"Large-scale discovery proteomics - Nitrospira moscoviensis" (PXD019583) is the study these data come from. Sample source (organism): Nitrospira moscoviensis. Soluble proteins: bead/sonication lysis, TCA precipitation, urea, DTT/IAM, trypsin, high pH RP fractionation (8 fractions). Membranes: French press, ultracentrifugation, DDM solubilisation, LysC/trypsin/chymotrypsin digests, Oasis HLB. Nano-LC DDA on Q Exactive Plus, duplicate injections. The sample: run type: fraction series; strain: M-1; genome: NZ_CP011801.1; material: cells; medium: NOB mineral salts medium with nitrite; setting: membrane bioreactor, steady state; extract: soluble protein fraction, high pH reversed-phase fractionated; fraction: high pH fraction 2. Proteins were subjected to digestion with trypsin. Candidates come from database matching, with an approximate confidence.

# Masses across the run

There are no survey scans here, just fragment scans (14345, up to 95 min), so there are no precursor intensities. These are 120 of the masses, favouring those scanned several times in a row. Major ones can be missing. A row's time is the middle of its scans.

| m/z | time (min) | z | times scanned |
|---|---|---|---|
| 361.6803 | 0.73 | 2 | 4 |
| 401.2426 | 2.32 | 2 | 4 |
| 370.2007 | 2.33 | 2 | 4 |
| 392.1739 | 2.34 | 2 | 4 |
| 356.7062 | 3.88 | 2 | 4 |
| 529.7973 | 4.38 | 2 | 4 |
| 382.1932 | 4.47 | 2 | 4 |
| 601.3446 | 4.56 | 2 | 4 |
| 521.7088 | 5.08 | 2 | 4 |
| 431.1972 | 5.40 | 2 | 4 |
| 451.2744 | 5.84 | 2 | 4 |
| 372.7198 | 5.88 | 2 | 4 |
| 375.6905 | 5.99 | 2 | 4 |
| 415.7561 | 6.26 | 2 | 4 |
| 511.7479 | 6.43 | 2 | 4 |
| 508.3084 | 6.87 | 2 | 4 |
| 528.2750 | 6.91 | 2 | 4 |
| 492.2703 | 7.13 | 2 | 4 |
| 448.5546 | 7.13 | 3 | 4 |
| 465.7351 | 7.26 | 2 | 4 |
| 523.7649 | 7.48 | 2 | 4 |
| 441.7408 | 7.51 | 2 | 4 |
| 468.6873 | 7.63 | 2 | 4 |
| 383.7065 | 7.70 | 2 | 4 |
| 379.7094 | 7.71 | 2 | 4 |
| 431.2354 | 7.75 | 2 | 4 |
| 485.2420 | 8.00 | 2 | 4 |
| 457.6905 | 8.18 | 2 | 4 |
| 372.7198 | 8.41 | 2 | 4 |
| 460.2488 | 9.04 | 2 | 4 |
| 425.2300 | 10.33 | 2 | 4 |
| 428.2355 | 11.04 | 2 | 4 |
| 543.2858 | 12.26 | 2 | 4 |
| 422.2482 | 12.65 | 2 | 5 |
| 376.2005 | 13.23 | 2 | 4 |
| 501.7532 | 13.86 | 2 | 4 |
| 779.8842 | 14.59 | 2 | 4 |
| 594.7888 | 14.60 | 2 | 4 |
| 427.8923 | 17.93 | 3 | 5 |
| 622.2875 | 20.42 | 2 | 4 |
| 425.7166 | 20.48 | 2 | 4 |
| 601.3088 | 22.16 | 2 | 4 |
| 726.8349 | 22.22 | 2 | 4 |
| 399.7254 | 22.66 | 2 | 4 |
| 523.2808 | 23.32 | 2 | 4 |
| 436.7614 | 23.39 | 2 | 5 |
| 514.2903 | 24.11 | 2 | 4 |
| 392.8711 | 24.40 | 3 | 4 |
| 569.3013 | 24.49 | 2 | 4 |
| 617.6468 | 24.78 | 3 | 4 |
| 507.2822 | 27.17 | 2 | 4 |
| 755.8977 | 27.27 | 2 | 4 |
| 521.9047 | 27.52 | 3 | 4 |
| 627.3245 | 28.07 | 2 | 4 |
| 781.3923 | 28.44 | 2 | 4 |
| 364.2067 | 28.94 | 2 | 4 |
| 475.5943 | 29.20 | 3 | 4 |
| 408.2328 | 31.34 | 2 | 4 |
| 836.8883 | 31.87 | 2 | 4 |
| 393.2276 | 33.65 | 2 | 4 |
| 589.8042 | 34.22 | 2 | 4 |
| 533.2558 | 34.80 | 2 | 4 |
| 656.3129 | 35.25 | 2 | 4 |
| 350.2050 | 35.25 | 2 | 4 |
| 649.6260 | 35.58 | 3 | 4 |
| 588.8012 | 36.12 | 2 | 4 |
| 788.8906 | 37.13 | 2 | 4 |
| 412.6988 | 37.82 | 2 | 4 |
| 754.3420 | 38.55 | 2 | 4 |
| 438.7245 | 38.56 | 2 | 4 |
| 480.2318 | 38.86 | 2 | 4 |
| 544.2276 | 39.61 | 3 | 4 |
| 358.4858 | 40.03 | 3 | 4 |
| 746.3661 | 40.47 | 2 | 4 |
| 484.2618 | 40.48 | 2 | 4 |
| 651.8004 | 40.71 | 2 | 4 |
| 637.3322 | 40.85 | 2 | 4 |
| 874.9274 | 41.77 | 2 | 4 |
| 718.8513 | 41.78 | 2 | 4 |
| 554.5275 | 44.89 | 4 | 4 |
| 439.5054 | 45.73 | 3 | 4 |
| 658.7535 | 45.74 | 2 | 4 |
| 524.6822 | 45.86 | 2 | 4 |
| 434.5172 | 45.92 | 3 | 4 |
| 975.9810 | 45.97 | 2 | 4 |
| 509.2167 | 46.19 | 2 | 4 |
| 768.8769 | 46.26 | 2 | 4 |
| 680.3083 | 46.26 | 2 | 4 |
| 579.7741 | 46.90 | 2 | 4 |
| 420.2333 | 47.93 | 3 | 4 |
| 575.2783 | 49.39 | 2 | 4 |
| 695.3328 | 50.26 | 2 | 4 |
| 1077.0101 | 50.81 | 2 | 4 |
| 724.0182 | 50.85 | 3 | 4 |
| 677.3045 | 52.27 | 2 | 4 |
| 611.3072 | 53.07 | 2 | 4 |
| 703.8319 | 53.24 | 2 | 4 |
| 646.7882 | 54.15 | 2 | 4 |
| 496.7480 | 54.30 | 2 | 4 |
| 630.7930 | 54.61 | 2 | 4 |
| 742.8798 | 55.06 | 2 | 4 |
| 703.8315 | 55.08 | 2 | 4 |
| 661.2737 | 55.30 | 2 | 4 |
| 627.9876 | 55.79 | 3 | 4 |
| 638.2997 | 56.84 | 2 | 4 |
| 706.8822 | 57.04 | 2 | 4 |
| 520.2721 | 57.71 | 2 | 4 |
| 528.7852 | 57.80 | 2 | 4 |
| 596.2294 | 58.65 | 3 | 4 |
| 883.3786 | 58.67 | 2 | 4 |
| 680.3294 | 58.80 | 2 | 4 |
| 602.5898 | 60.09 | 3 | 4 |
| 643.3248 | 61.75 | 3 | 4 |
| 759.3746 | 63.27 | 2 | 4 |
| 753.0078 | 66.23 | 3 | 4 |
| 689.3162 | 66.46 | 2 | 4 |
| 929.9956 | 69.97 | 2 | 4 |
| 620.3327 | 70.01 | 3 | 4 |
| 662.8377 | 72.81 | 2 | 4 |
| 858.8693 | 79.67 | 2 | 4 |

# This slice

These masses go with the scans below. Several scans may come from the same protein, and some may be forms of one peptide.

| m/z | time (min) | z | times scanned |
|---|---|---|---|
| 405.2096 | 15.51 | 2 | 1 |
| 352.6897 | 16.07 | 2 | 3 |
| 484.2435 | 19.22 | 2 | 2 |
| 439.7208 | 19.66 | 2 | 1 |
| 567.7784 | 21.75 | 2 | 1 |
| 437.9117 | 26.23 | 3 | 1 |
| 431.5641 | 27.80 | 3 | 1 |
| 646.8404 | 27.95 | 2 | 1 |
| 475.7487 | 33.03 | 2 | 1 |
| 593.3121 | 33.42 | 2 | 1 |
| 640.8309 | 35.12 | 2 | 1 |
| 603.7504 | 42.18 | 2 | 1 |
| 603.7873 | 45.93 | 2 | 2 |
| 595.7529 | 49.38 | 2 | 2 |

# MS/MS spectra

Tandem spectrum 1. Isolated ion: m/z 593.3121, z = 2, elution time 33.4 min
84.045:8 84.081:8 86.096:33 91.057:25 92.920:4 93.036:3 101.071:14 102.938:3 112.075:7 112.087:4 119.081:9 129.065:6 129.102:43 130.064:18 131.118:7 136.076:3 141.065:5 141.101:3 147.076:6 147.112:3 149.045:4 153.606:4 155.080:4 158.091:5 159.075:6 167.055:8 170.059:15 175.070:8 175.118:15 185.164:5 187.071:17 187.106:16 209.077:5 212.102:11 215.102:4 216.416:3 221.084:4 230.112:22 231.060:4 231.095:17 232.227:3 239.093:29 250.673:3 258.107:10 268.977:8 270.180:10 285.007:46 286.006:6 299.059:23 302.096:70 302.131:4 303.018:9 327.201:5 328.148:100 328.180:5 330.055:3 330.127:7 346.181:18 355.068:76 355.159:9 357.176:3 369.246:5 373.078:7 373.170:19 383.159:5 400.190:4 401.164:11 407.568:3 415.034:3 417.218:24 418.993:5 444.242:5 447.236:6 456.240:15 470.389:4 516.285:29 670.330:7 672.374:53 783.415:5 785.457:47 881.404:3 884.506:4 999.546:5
Suggested sequence: unknown

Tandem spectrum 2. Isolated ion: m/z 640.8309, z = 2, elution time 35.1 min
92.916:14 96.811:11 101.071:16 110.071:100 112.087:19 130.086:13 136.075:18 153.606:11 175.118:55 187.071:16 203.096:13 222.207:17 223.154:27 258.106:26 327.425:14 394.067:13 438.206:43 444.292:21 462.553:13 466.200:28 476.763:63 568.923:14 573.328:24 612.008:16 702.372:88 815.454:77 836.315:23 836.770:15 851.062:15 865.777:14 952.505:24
Suggested sequence: ADAAHIEEAVVR
Match confidence: high, 99%
Labelled peaks: 110.071 immonium H | 112.087 immonium R-NH3 | 175.118 y1 | 187.071 b2 | 258.106 b3 | 438.206 a5 | 444.292 y4 | 466.200 b5 | 476.763 y8++ | 573.328 y5 | 702.372 y6 | 815.454 y7 | 952.505 y8

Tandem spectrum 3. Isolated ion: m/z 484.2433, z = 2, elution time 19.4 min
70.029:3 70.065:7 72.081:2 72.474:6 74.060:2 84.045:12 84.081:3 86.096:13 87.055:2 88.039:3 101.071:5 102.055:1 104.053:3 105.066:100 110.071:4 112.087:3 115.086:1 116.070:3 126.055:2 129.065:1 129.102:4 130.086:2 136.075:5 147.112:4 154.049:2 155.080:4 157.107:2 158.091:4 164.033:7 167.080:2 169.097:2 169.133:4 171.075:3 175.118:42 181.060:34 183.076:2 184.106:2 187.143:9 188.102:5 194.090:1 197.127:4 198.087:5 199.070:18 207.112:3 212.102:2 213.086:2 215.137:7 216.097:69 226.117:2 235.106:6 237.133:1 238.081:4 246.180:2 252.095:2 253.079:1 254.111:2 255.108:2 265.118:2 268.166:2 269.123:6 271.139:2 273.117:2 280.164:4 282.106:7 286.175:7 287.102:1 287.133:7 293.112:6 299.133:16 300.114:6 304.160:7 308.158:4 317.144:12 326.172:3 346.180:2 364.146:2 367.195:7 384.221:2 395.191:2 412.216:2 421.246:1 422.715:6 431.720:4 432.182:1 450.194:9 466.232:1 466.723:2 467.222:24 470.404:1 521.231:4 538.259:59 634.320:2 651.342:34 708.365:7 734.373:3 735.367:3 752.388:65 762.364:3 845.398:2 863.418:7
Suggested sequence: SQTLAYER
Match confidence: high, 99%
Labelled peaks: 74.060 immonium T | 84.045 immonium E-H2O | 86.096 immonium L/I | 101.071 immonium Q | 102.055 immonium E | 112.087 immonium R-NH3 | 136.075 immonium Y | 157.107 y1-H2O | 158.091 y1-NH3 | 175.118 y1 | 187.143 int(TL-CO) | 188.102 a2 | 197.127 int(TL-H2O) | 198.087 b2-H2O | 199.070 b2-NH3 | 207.112 int(AY-CO) | 215.137 int(TL) | 216.097 b2 | 235.106 int(AY) | 265.118 int(YE-CO) | 268.166 int(TLA-H2O) | 286.175 int(TLA) | 287.133 y2-NH3 | 293.112 int(YE) | 299.133 b3-H2O | 300.114 b3-NH3 | 304.160 y2 | 317.144 b3 | 326.172 y5++ | 364.146 int(AYE) | 412.216 b4-H2O | 431.720 y7-H2O++ | 450.194 y3-NH3 | 467.222 y3 | 521.231 y4-NH3 | 538.259 y4 | 634.320 y5-NH3 | 651.342 y5 | 734.373 y6-H2O | 735.367 y6-NH3 | 752.388 y6 | 863.418 y7-NH3

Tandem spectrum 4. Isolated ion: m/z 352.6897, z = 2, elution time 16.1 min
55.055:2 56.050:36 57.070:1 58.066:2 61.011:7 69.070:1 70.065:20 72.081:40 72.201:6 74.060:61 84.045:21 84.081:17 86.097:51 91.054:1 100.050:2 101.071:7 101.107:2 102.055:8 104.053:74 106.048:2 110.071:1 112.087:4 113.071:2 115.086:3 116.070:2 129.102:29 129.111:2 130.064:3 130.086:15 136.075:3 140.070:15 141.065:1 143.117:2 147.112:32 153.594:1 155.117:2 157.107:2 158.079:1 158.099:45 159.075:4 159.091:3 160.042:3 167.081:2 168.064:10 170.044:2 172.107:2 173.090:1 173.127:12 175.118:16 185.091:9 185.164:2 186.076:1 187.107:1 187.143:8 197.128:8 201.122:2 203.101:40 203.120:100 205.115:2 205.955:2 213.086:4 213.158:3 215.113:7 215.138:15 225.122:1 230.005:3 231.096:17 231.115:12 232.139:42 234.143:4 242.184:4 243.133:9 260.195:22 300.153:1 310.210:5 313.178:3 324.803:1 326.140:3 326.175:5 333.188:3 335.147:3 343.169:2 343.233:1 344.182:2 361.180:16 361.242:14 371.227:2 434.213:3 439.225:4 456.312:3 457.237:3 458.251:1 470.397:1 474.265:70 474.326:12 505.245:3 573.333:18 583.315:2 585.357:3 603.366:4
Suggested sequence: no confident match

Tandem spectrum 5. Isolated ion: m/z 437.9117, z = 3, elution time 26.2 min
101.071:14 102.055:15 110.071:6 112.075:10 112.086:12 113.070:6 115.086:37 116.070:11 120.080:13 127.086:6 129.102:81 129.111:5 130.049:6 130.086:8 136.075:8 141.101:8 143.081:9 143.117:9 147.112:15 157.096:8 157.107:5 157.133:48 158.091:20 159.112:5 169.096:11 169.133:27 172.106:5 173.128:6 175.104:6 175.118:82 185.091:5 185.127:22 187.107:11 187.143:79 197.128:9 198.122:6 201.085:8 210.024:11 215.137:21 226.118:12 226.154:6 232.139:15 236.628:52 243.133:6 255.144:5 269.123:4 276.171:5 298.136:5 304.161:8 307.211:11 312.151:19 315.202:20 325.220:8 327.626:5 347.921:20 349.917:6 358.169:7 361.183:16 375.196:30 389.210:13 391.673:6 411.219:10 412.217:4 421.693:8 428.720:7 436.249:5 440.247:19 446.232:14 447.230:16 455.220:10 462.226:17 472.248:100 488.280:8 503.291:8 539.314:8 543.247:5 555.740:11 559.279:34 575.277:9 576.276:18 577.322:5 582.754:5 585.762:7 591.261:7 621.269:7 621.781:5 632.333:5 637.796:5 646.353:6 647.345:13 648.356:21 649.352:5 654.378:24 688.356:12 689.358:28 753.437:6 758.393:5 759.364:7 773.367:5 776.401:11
Suggested sequence: TIKPVDVSPAER
Match confidence: high, 99%
Labelled peaks: 102.055 immonium E | 112.086 immonium R-NH3 | 129.111 immonium R | 157.107 y1-H2O | 158.091 y1-NH3 | 175.118 y1 | 187.143 a2 | 197.128 b2-H2O | 215.137 b2 | 236.628 y4++ | 298.136 int(PAE) | 304.161 y2 | 312.151 int(PVD) | 325.220 b3-H2O | 358.169 y3-NH3 | 375.196 y3 | 411.219 int(PVDV) | 440.247 int(KPVD) | 455.220 y4-NH3 | 472.248 y4 | 559.279 y5 | 654.378 b6 | 773.367 y7

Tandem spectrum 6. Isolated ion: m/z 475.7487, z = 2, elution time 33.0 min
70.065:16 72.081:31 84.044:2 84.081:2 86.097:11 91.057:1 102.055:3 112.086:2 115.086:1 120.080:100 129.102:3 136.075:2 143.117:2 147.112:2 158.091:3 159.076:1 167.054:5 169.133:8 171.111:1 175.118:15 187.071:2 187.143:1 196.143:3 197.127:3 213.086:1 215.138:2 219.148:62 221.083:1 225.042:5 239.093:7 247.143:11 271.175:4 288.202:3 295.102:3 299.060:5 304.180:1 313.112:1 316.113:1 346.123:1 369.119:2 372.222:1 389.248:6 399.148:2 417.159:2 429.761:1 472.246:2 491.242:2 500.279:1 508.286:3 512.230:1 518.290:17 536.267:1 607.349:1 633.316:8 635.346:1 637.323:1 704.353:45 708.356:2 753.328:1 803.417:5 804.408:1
Suggested sequence: FVADETLR
Match confidence: high, 99%
Labelled peaks: 72.081 immonium V | 84.044 immonium E-H2O | 86.097 immonium L/I | 102.055 immonium E | 112.086 immonium R-NH3 | 120.080 immonium F | 143.117 int(VA-CO) | 158.091 y1-NH3 | 159.076 int(AD-CO) | 171.111 int(VA) | 175.118 y1 | 187.071 int(AD) | 187.143 int(TL-CO) | 197.127 int(TL-H2O) | 215.138 int(TL) | 219.148 a2 | 247.143 b2 | 271.175 y2-NH3 | 288.202 y2 | 316.113 int(ADE) | 346.123 int(DET) | 372.222 y3-NH3 | 389.248 y3 | 417.159 int(ADET) | 500.279 y4-H2O | 518.290 y4 | 633.316 y5 | 704.353 y6 | 803.417 y7

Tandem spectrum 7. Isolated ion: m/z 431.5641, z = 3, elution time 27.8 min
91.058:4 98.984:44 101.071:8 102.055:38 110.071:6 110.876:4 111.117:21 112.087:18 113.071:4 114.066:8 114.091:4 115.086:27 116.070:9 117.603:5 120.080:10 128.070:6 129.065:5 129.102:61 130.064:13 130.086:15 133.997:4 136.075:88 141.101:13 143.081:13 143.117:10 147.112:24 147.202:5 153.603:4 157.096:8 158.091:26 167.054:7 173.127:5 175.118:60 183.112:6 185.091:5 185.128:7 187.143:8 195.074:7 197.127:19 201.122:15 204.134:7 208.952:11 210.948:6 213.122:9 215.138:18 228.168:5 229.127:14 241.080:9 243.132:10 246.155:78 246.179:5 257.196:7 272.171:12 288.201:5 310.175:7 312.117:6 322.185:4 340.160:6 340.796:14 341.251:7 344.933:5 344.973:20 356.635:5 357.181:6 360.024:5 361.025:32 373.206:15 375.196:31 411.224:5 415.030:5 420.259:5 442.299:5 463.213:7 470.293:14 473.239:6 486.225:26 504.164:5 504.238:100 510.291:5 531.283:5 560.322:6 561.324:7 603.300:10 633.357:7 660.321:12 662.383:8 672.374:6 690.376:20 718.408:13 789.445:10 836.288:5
Suggested sequence: KVIEYGVEEAR
Match confidence: high, 99%
Labelled peaks: 102.055 immonium E | 112.087 immonium R-NH3 | 129.102 int(GV-CO) | 136.075 immonium Y | 157.096 int(GV) | 158.091 y1-NH3 | 175.118 y1 | 215.138 int(IE-CO) | 228.168 b2 | 229.127 y2-NH3 | 243.132 int(IE) | 246.155 y2 | 341.251 b3 | 357.181 y3-H2O | 375.196 y3 | 442.299 a4 | 463.213 int(IEYG) | 470.293 b4 | 486.225 y4-H2O | 504.238 y4 | 603.300 y5 | 633.357 b5 | 660.321 y6 | 662.383 a6 | 672.374 b6-H2O | 690.376 b6 | 789.445 b7

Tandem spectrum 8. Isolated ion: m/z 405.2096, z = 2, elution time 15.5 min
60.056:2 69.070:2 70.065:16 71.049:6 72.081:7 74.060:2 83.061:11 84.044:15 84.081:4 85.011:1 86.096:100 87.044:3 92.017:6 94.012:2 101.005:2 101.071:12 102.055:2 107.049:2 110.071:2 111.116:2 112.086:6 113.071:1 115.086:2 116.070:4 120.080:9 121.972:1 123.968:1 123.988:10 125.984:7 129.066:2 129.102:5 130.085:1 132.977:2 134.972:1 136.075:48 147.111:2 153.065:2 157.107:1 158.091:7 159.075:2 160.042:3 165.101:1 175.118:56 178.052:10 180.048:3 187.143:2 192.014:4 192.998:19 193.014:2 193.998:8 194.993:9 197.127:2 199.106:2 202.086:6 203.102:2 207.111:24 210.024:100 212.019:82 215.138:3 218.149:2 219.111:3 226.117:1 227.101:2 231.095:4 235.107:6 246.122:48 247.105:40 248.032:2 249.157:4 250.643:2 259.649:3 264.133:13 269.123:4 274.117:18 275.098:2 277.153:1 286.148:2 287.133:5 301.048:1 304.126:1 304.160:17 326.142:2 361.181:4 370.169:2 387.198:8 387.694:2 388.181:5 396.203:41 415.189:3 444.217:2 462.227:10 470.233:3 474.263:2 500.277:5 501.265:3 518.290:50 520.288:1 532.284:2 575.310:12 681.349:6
Suggested sequence: AYLGTER
Match confidence: very low, 35%
Labelled peaks: 74.060 immonium T | 84.044 immonium E-H2O | 86.096 immonium L/I | 102.055 immonium E | 112.086 immonium R-NH3 | 136.075 immonium Y | 157.107 y1-H2O | 158.091 y1-NH3 | 175.118 y1 | 207.111 a2 | 235.107 b2 | 286.148 y2-H2O | 287.133 y2-NH3 | 304.160 y2 | 361.181 y6-NH3++ | 387.198 b4-H2O | 388.181 y3-NH3 | 396.203 precursor-H2O++ | 444.217 y4-H2O | 462.227 y4 | 575.310 y5

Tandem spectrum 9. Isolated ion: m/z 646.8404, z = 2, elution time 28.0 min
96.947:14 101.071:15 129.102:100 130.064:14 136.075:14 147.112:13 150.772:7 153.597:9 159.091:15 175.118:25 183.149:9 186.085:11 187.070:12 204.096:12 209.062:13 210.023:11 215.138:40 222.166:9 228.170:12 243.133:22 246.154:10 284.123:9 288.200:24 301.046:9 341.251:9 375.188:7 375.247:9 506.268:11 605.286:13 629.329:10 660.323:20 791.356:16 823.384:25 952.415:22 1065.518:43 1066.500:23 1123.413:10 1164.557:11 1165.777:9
Same neutral mass as scan 7, at another charge and at about the same time. The peaks in common include that scan's b2, b3, y1, y2 and y6.
Suggested sequence: KVIEYGVEEAR
Match confidence: high, 99%
Labelled peaks: 136.075 immonium Y | 175.118 y1 | 228.170 b2 | 246.154 y2 | 341.251 b3 | 660.323 y6 | 823.384 y7 | 952.415 y8 | 1065.518 y9

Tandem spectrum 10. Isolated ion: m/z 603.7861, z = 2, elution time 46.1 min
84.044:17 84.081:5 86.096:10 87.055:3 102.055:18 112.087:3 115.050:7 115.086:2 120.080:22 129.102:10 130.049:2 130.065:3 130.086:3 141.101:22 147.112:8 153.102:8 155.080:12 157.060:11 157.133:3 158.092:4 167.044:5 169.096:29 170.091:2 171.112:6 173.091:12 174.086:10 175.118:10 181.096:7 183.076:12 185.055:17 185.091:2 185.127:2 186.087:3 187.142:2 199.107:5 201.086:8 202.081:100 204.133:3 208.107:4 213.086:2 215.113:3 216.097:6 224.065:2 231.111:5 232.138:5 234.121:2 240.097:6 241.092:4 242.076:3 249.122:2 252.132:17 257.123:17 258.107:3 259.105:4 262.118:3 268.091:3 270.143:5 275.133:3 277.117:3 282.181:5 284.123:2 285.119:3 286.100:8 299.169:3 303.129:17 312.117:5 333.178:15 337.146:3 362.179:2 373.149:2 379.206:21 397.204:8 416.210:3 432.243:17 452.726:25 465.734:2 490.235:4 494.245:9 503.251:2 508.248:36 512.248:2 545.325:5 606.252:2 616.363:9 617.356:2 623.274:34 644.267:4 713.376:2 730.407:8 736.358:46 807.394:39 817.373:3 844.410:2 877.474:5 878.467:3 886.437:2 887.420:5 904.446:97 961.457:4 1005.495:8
Suggested sequence: SNTPALDEFGR
Match confidence: high, 99%
Labelled peaks: 84.044 immonium E-H2O | 86.096 immonium L/I | 87.055 immonium N | 102.055 immonium E | 112.087 immonium R-NH3 | 120.080 immonium F | 141.101 int(PA-CO) | 157.133 int(AL-CO) | 158.092 y1-NH3 | 169.096 int(PA) | 171.112 int(TP-CO) | 174.086 a2 | 175.118 y1 | 181.096 int(TP-H2O) | 185.055 b2-NH3 | 185.127 int(AL) | 199.107 int(TP) | 202.081 b2 | 215.113 y2-NH3 | 216.097 int(NT) | 232.138 y2 | 249.122 int(EF-CO) | 252.132 int(TPA-H2O) | 259.105 int(EF-H2O) | 270.143 int(TPA) | 275.133 a3 | 277.117 int(EF) | 282.181 int(PAL) | 285.119 b3-H2O | 286.100 b3-NH3 | 303.129 b3 | 362.179 y3-NH3 | 379.206 y3 | 397.204 int(PALD) | 452.726 y8++ | 490.235 y4-H2O | 494.245 y9-H2O++ | 503.251 y9++ | 508.248 y4 | 606.252 y5-NH3 | 623.274 y5 | 736.358 y6 | 807.394 y7 | 886.437 y8-H2O | 887.420 y8-NH3 | 904.446 y8 | 1005.495 y9

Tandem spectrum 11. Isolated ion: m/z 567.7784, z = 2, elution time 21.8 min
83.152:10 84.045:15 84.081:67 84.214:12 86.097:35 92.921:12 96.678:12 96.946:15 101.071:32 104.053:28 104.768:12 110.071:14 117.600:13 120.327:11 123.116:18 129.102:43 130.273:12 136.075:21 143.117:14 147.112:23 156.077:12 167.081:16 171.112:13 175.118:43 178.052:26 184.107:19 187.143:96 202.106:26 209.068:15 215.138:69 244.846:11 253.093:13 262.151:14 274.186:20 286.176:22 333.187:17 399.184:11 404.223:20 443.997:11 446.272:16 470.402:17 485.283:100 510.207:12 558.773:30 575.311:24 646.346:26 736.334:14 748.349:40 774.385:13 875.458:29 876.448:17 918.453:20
Suggested sequence: QMTQAELASR
Match confidence: high, 99%
Labelled peaks: 84.045 immonium E-H2O | 86.097 immonium L/I | 101.071 a1 | 104.053 immonium M | 175.118 y1 | 262.151 y2 | 333.187 y3 | 446.272 y4 | 558.773 precursor-H2O++ | 575.311 y5 | 646.346 y6 | 875.458 y8

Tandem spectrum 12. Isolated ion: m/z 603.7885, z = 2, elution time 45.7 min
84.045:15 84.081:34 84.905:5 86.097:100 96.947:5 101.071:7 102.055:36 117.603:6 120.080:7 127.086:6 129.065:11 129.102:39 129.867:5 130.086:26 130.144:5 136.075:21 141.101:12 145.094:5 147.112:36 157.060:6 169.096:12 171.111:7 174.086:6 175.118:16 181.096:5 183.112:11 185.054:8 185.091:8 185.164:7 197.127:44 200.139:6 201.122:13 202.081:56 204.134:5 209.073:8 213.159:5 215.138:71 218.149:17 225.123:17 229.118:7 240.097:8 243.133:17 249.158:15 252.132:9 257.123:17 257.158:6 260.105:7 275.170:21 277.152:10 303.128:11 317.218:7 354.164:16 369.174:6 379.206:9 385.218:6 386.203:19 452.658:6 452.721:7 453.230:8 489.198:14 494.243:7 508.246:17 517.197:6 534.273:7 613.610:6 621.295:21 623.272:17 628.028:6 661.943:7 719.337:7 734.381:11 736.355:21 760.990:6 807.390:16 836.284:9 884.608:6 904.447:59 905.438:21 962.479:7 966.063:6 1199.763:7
Same precursor as scan 10 and at about the same time. The peaks in common include scan 10's y1, y3, y4, y5, y6, y7, y8 and y8++.
Suggested sequence: SNTPALDEFGR
Match confidence: high, 99%
Labelled peaks: 84.045 immonium E-H2O | 86.097 immonium L/I | 102.055 immonium E | 120.080 immonium F | 174.086 a2 | 175.118 y1 | 185.054 b2-NH3 | 202.081 b2 | 303.128 b3 | 379.206 y3 | 452.721 y8++ | 494.243 y9-H2O++ | 508.246 y4 | 623.272 y5 | 719.337 y6-NH3 | 736.355 y6 | 807.390 y7 | 904.447 y8

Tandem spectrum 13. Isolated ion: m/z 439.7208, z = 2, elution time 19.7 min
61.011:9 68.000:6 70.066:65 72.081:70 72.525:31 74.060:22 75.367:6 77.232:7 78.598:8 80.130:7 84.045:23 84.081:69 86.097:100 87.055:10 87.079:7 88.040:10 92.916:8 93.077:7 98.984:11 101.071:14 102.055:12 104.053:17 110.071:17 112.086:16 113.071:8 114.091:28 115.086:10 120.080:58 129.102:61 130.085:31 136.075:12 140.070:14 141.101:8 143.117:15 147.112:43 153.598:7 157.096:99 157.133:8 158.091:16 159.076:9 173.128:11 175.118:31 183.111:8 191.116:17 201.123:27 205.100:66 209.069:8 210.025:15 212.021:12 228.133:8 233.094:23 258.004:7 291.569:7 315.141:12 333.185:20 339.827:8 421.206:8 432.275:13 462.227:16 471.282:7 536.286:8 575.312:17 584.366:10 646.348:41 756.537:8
Suggested sequence: TMALETGR
Match confidence: high, 99%
Labelled peaks: 74.060 a1 | 84.045 immonium E-H2O | 86.097 immonium L/I | 102.055 immonium E | 104.053 immonium M | 112.086 immonium R-NH3 | 158.091 y1-NH3 | 175.118 y1 | 205.100 a2 | 233.094 b2 | 333.185 y3 | 462.227 y4 | 575.312 y5 | 646.348 y6

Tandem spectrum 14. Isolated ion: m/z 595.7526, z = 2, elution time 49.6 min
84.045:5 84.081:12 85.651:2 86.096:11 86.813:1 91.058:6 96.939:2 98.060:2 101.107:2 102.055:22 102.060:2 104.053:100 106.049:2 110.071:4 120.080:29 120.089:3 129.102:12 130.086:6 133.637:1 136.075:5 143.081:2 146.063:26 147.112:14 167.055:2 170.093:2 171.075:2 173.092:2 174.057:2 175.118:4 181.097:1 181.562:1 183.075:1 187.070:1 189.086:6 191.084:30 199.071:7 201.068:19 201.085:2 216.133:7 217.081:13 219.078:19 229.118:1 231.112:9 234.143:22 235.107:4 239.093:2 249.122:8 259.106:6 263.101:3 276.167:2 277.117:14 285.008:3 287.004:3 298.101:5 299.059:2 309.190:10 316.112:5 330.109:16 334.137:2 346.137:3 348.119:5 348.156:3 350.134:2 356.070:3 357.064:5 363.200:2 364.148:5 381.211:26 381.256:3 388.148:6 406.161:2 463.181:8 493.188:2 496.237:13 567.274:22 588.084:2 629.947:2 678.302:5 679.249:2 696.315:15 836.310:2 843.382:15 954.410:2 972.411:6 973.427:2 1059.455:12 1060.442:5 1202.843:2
Suggested sequence: MSEFEADFSK
Match confidence: high, 99%
Labelled peaks: 84.045 immonium E-H2O | 84.081 immonium K-NH3 | 101.107 immonium K | 102.055 immonium E | 104.053 immonium M | 120.080 immonium F | 129.102 y1-H2O | 130.086 y1-NH3 | 147.112 y1 | 173.092 int(EA-CO) | 183.075 int(EA-H2O) | 187.070 int(AD) | 189.086 int(SE-CO) | 191.084 a2 | 199.071 int(SE-H2O) | 201.068 b2-H2O | 201.085 int(EA) | 216.133 y2-H2O | 217.081 int(SE) | 219.078 b2 | 234.143 y2 | 235.107 int(FS) | 249.122 int(EF-CO) | 259.106 int(EF-H2O) | 263.101 int(DF) | 277.117 int(EF) | 298.101 int(EAD-H2O) | 316.112 int(EAD) | 330.109 b3-H2O | 334.137 int(ADF) | 346.137 int(SEF-H2O) | 348.119 b3 | 350.134 int(DFS) | 363.200 y3-H2O | 364.148 int(SEF) | 381.211 y3 | 388.148 int(EFE-H2O) | 406.161 int(EFE) | 463.181 int(FEAD) | 493.188 int(SEFE) | 496.237 y4 | 567.274 y5 | 678.302 y6-H2O | 696.315 y6 | 843.382 y7 | 954.410 y8-H2O | 1059.455 y9

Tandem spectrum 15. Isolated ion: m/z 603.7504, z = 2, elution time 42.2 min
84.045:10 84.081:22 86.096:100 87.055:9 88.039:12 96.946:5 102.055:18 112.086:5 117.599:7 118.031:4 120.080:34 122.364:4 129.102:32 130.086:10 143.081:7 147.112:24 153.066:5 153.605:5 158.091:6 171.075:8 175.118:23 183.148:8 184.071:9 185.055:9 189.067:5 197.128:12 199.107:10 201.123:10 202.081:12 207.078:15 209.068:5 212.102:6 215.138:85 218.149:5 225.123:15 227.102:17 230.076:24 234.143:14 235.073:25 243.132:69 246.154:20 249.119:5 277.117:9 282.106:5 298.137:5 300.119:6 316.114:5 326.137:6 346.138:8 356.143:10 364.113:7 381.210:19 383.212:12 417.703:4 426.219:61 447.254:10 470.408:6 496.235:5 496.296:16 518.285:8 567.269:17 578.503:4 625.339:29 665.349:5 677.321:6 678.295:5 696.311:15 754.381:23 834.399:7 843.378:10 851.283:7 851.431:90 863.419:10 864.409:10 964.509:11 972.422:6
Compared with scan 14, this peptide measures about 16.00 Da heavier. Recurring here: scan 14's y1, y2, y3, y4, y5, y6 and y7. Shifted by that mass: that scan's b2 to 235.073, b3 to 364.113.
Suggested sequence: M[+15.9949]SEFEADFSK
Match confidence: high, 99%
Labelled peaks: 84.045 immonium E-H2O | 84.081 immonium K-NH3 | 88.039 immonium D | 102.055 immonium E | 120.080 immonium F | 129.102 y1-H2O | 130.086 y1-NH3 | 147.112 y1 | 171.075 b2-CH4SO | 207.078 a2 | 234.143 y2 | 235.073 b2 | 300.119 b3-CH4SO | 364.113 b3 | 381.210 y3 | 496.235 y4 | 567.269 y5 | 678.295 y6-H2O | 696.311 y6 | 843.378 y7 | 972.422 y8
Likely co-fragmented peptide: ELLPEELHAR [z=2] - 175.118 y1 | 243.132 b2 | 246.154 y2 | 383.212 y3 | 496.296 y4 | 625.339 y5 | 754.381 y6 | 851.431 y7 | 964.509 y8

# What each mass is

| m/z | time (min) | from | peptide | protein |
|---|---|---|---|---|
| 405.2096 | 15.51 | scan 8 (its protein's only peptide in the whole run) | AYLGTER (only a guess) | Putative cyclase (A0A0K2GCQ4), if the peptide is right (rests on one peptide) |
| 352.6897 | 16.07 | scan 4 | unknown | - |
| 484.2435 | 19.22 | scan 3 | SQTLAYER | Nucleotidyltransferase (A0A0K2GF74) |
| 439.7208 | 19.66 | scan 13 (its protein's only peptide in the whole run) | TMALETGR | pykA (rests on one peptide) |
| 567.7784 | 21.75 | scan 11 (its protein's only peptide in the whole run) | QMTQAELASR | HTH cro/C1-type domain-containing protein (A0A0K2GI62) (rests on one peptide) |
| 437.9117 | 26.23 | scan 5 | TIKPVDVSPAER | Uncharacterized protein (A0A0K2GIG8) |
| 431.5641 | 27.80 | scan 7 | KVIEYGVEEAR | clpC |
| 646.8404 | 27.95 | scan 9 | KVIEYGVEEAR | clpC |
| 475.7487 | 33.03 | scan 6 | FVADETLR | Nucleotidyltransferase (A0A0K2GF74) |
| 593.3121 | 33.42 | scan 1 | unknown | - |
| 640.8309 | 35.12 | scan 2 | ADAAHIEEAVVR | truB |
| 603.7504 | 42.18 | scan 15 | M[+15.9949]SEFEADFSK | Uncharacterized protein (A0A0K2GIG8) |
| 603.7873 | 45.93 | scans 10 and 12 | SNTPALDEFGR | clpC |
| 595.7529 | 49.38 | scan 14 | MSEFEADFSK | Uncharacterized protein (A0A0K2GIG8) |

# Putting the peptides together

- Scans 3 and 6: 2 peptides of Nucleotidyltransferase (NITMOv2_3209, A0A0K2GF74). These scans cover residues 23-38 of its 114 residues.
- Scans 5, 14 and 15: 2 peptides of Uncharacterized protein (NITMOv2_4282, A0A0K2GIG8). These scans cover residues 166-177 and 219-228 of its 230 residues.
- Scans 7, 9, 10 and 12: 2 peptides of Negative regulator of genetic competence ClpC/MecB (clpC, A0A0K2GD33). These scans cover residues 87-97 and 155-165 of its 808 residues.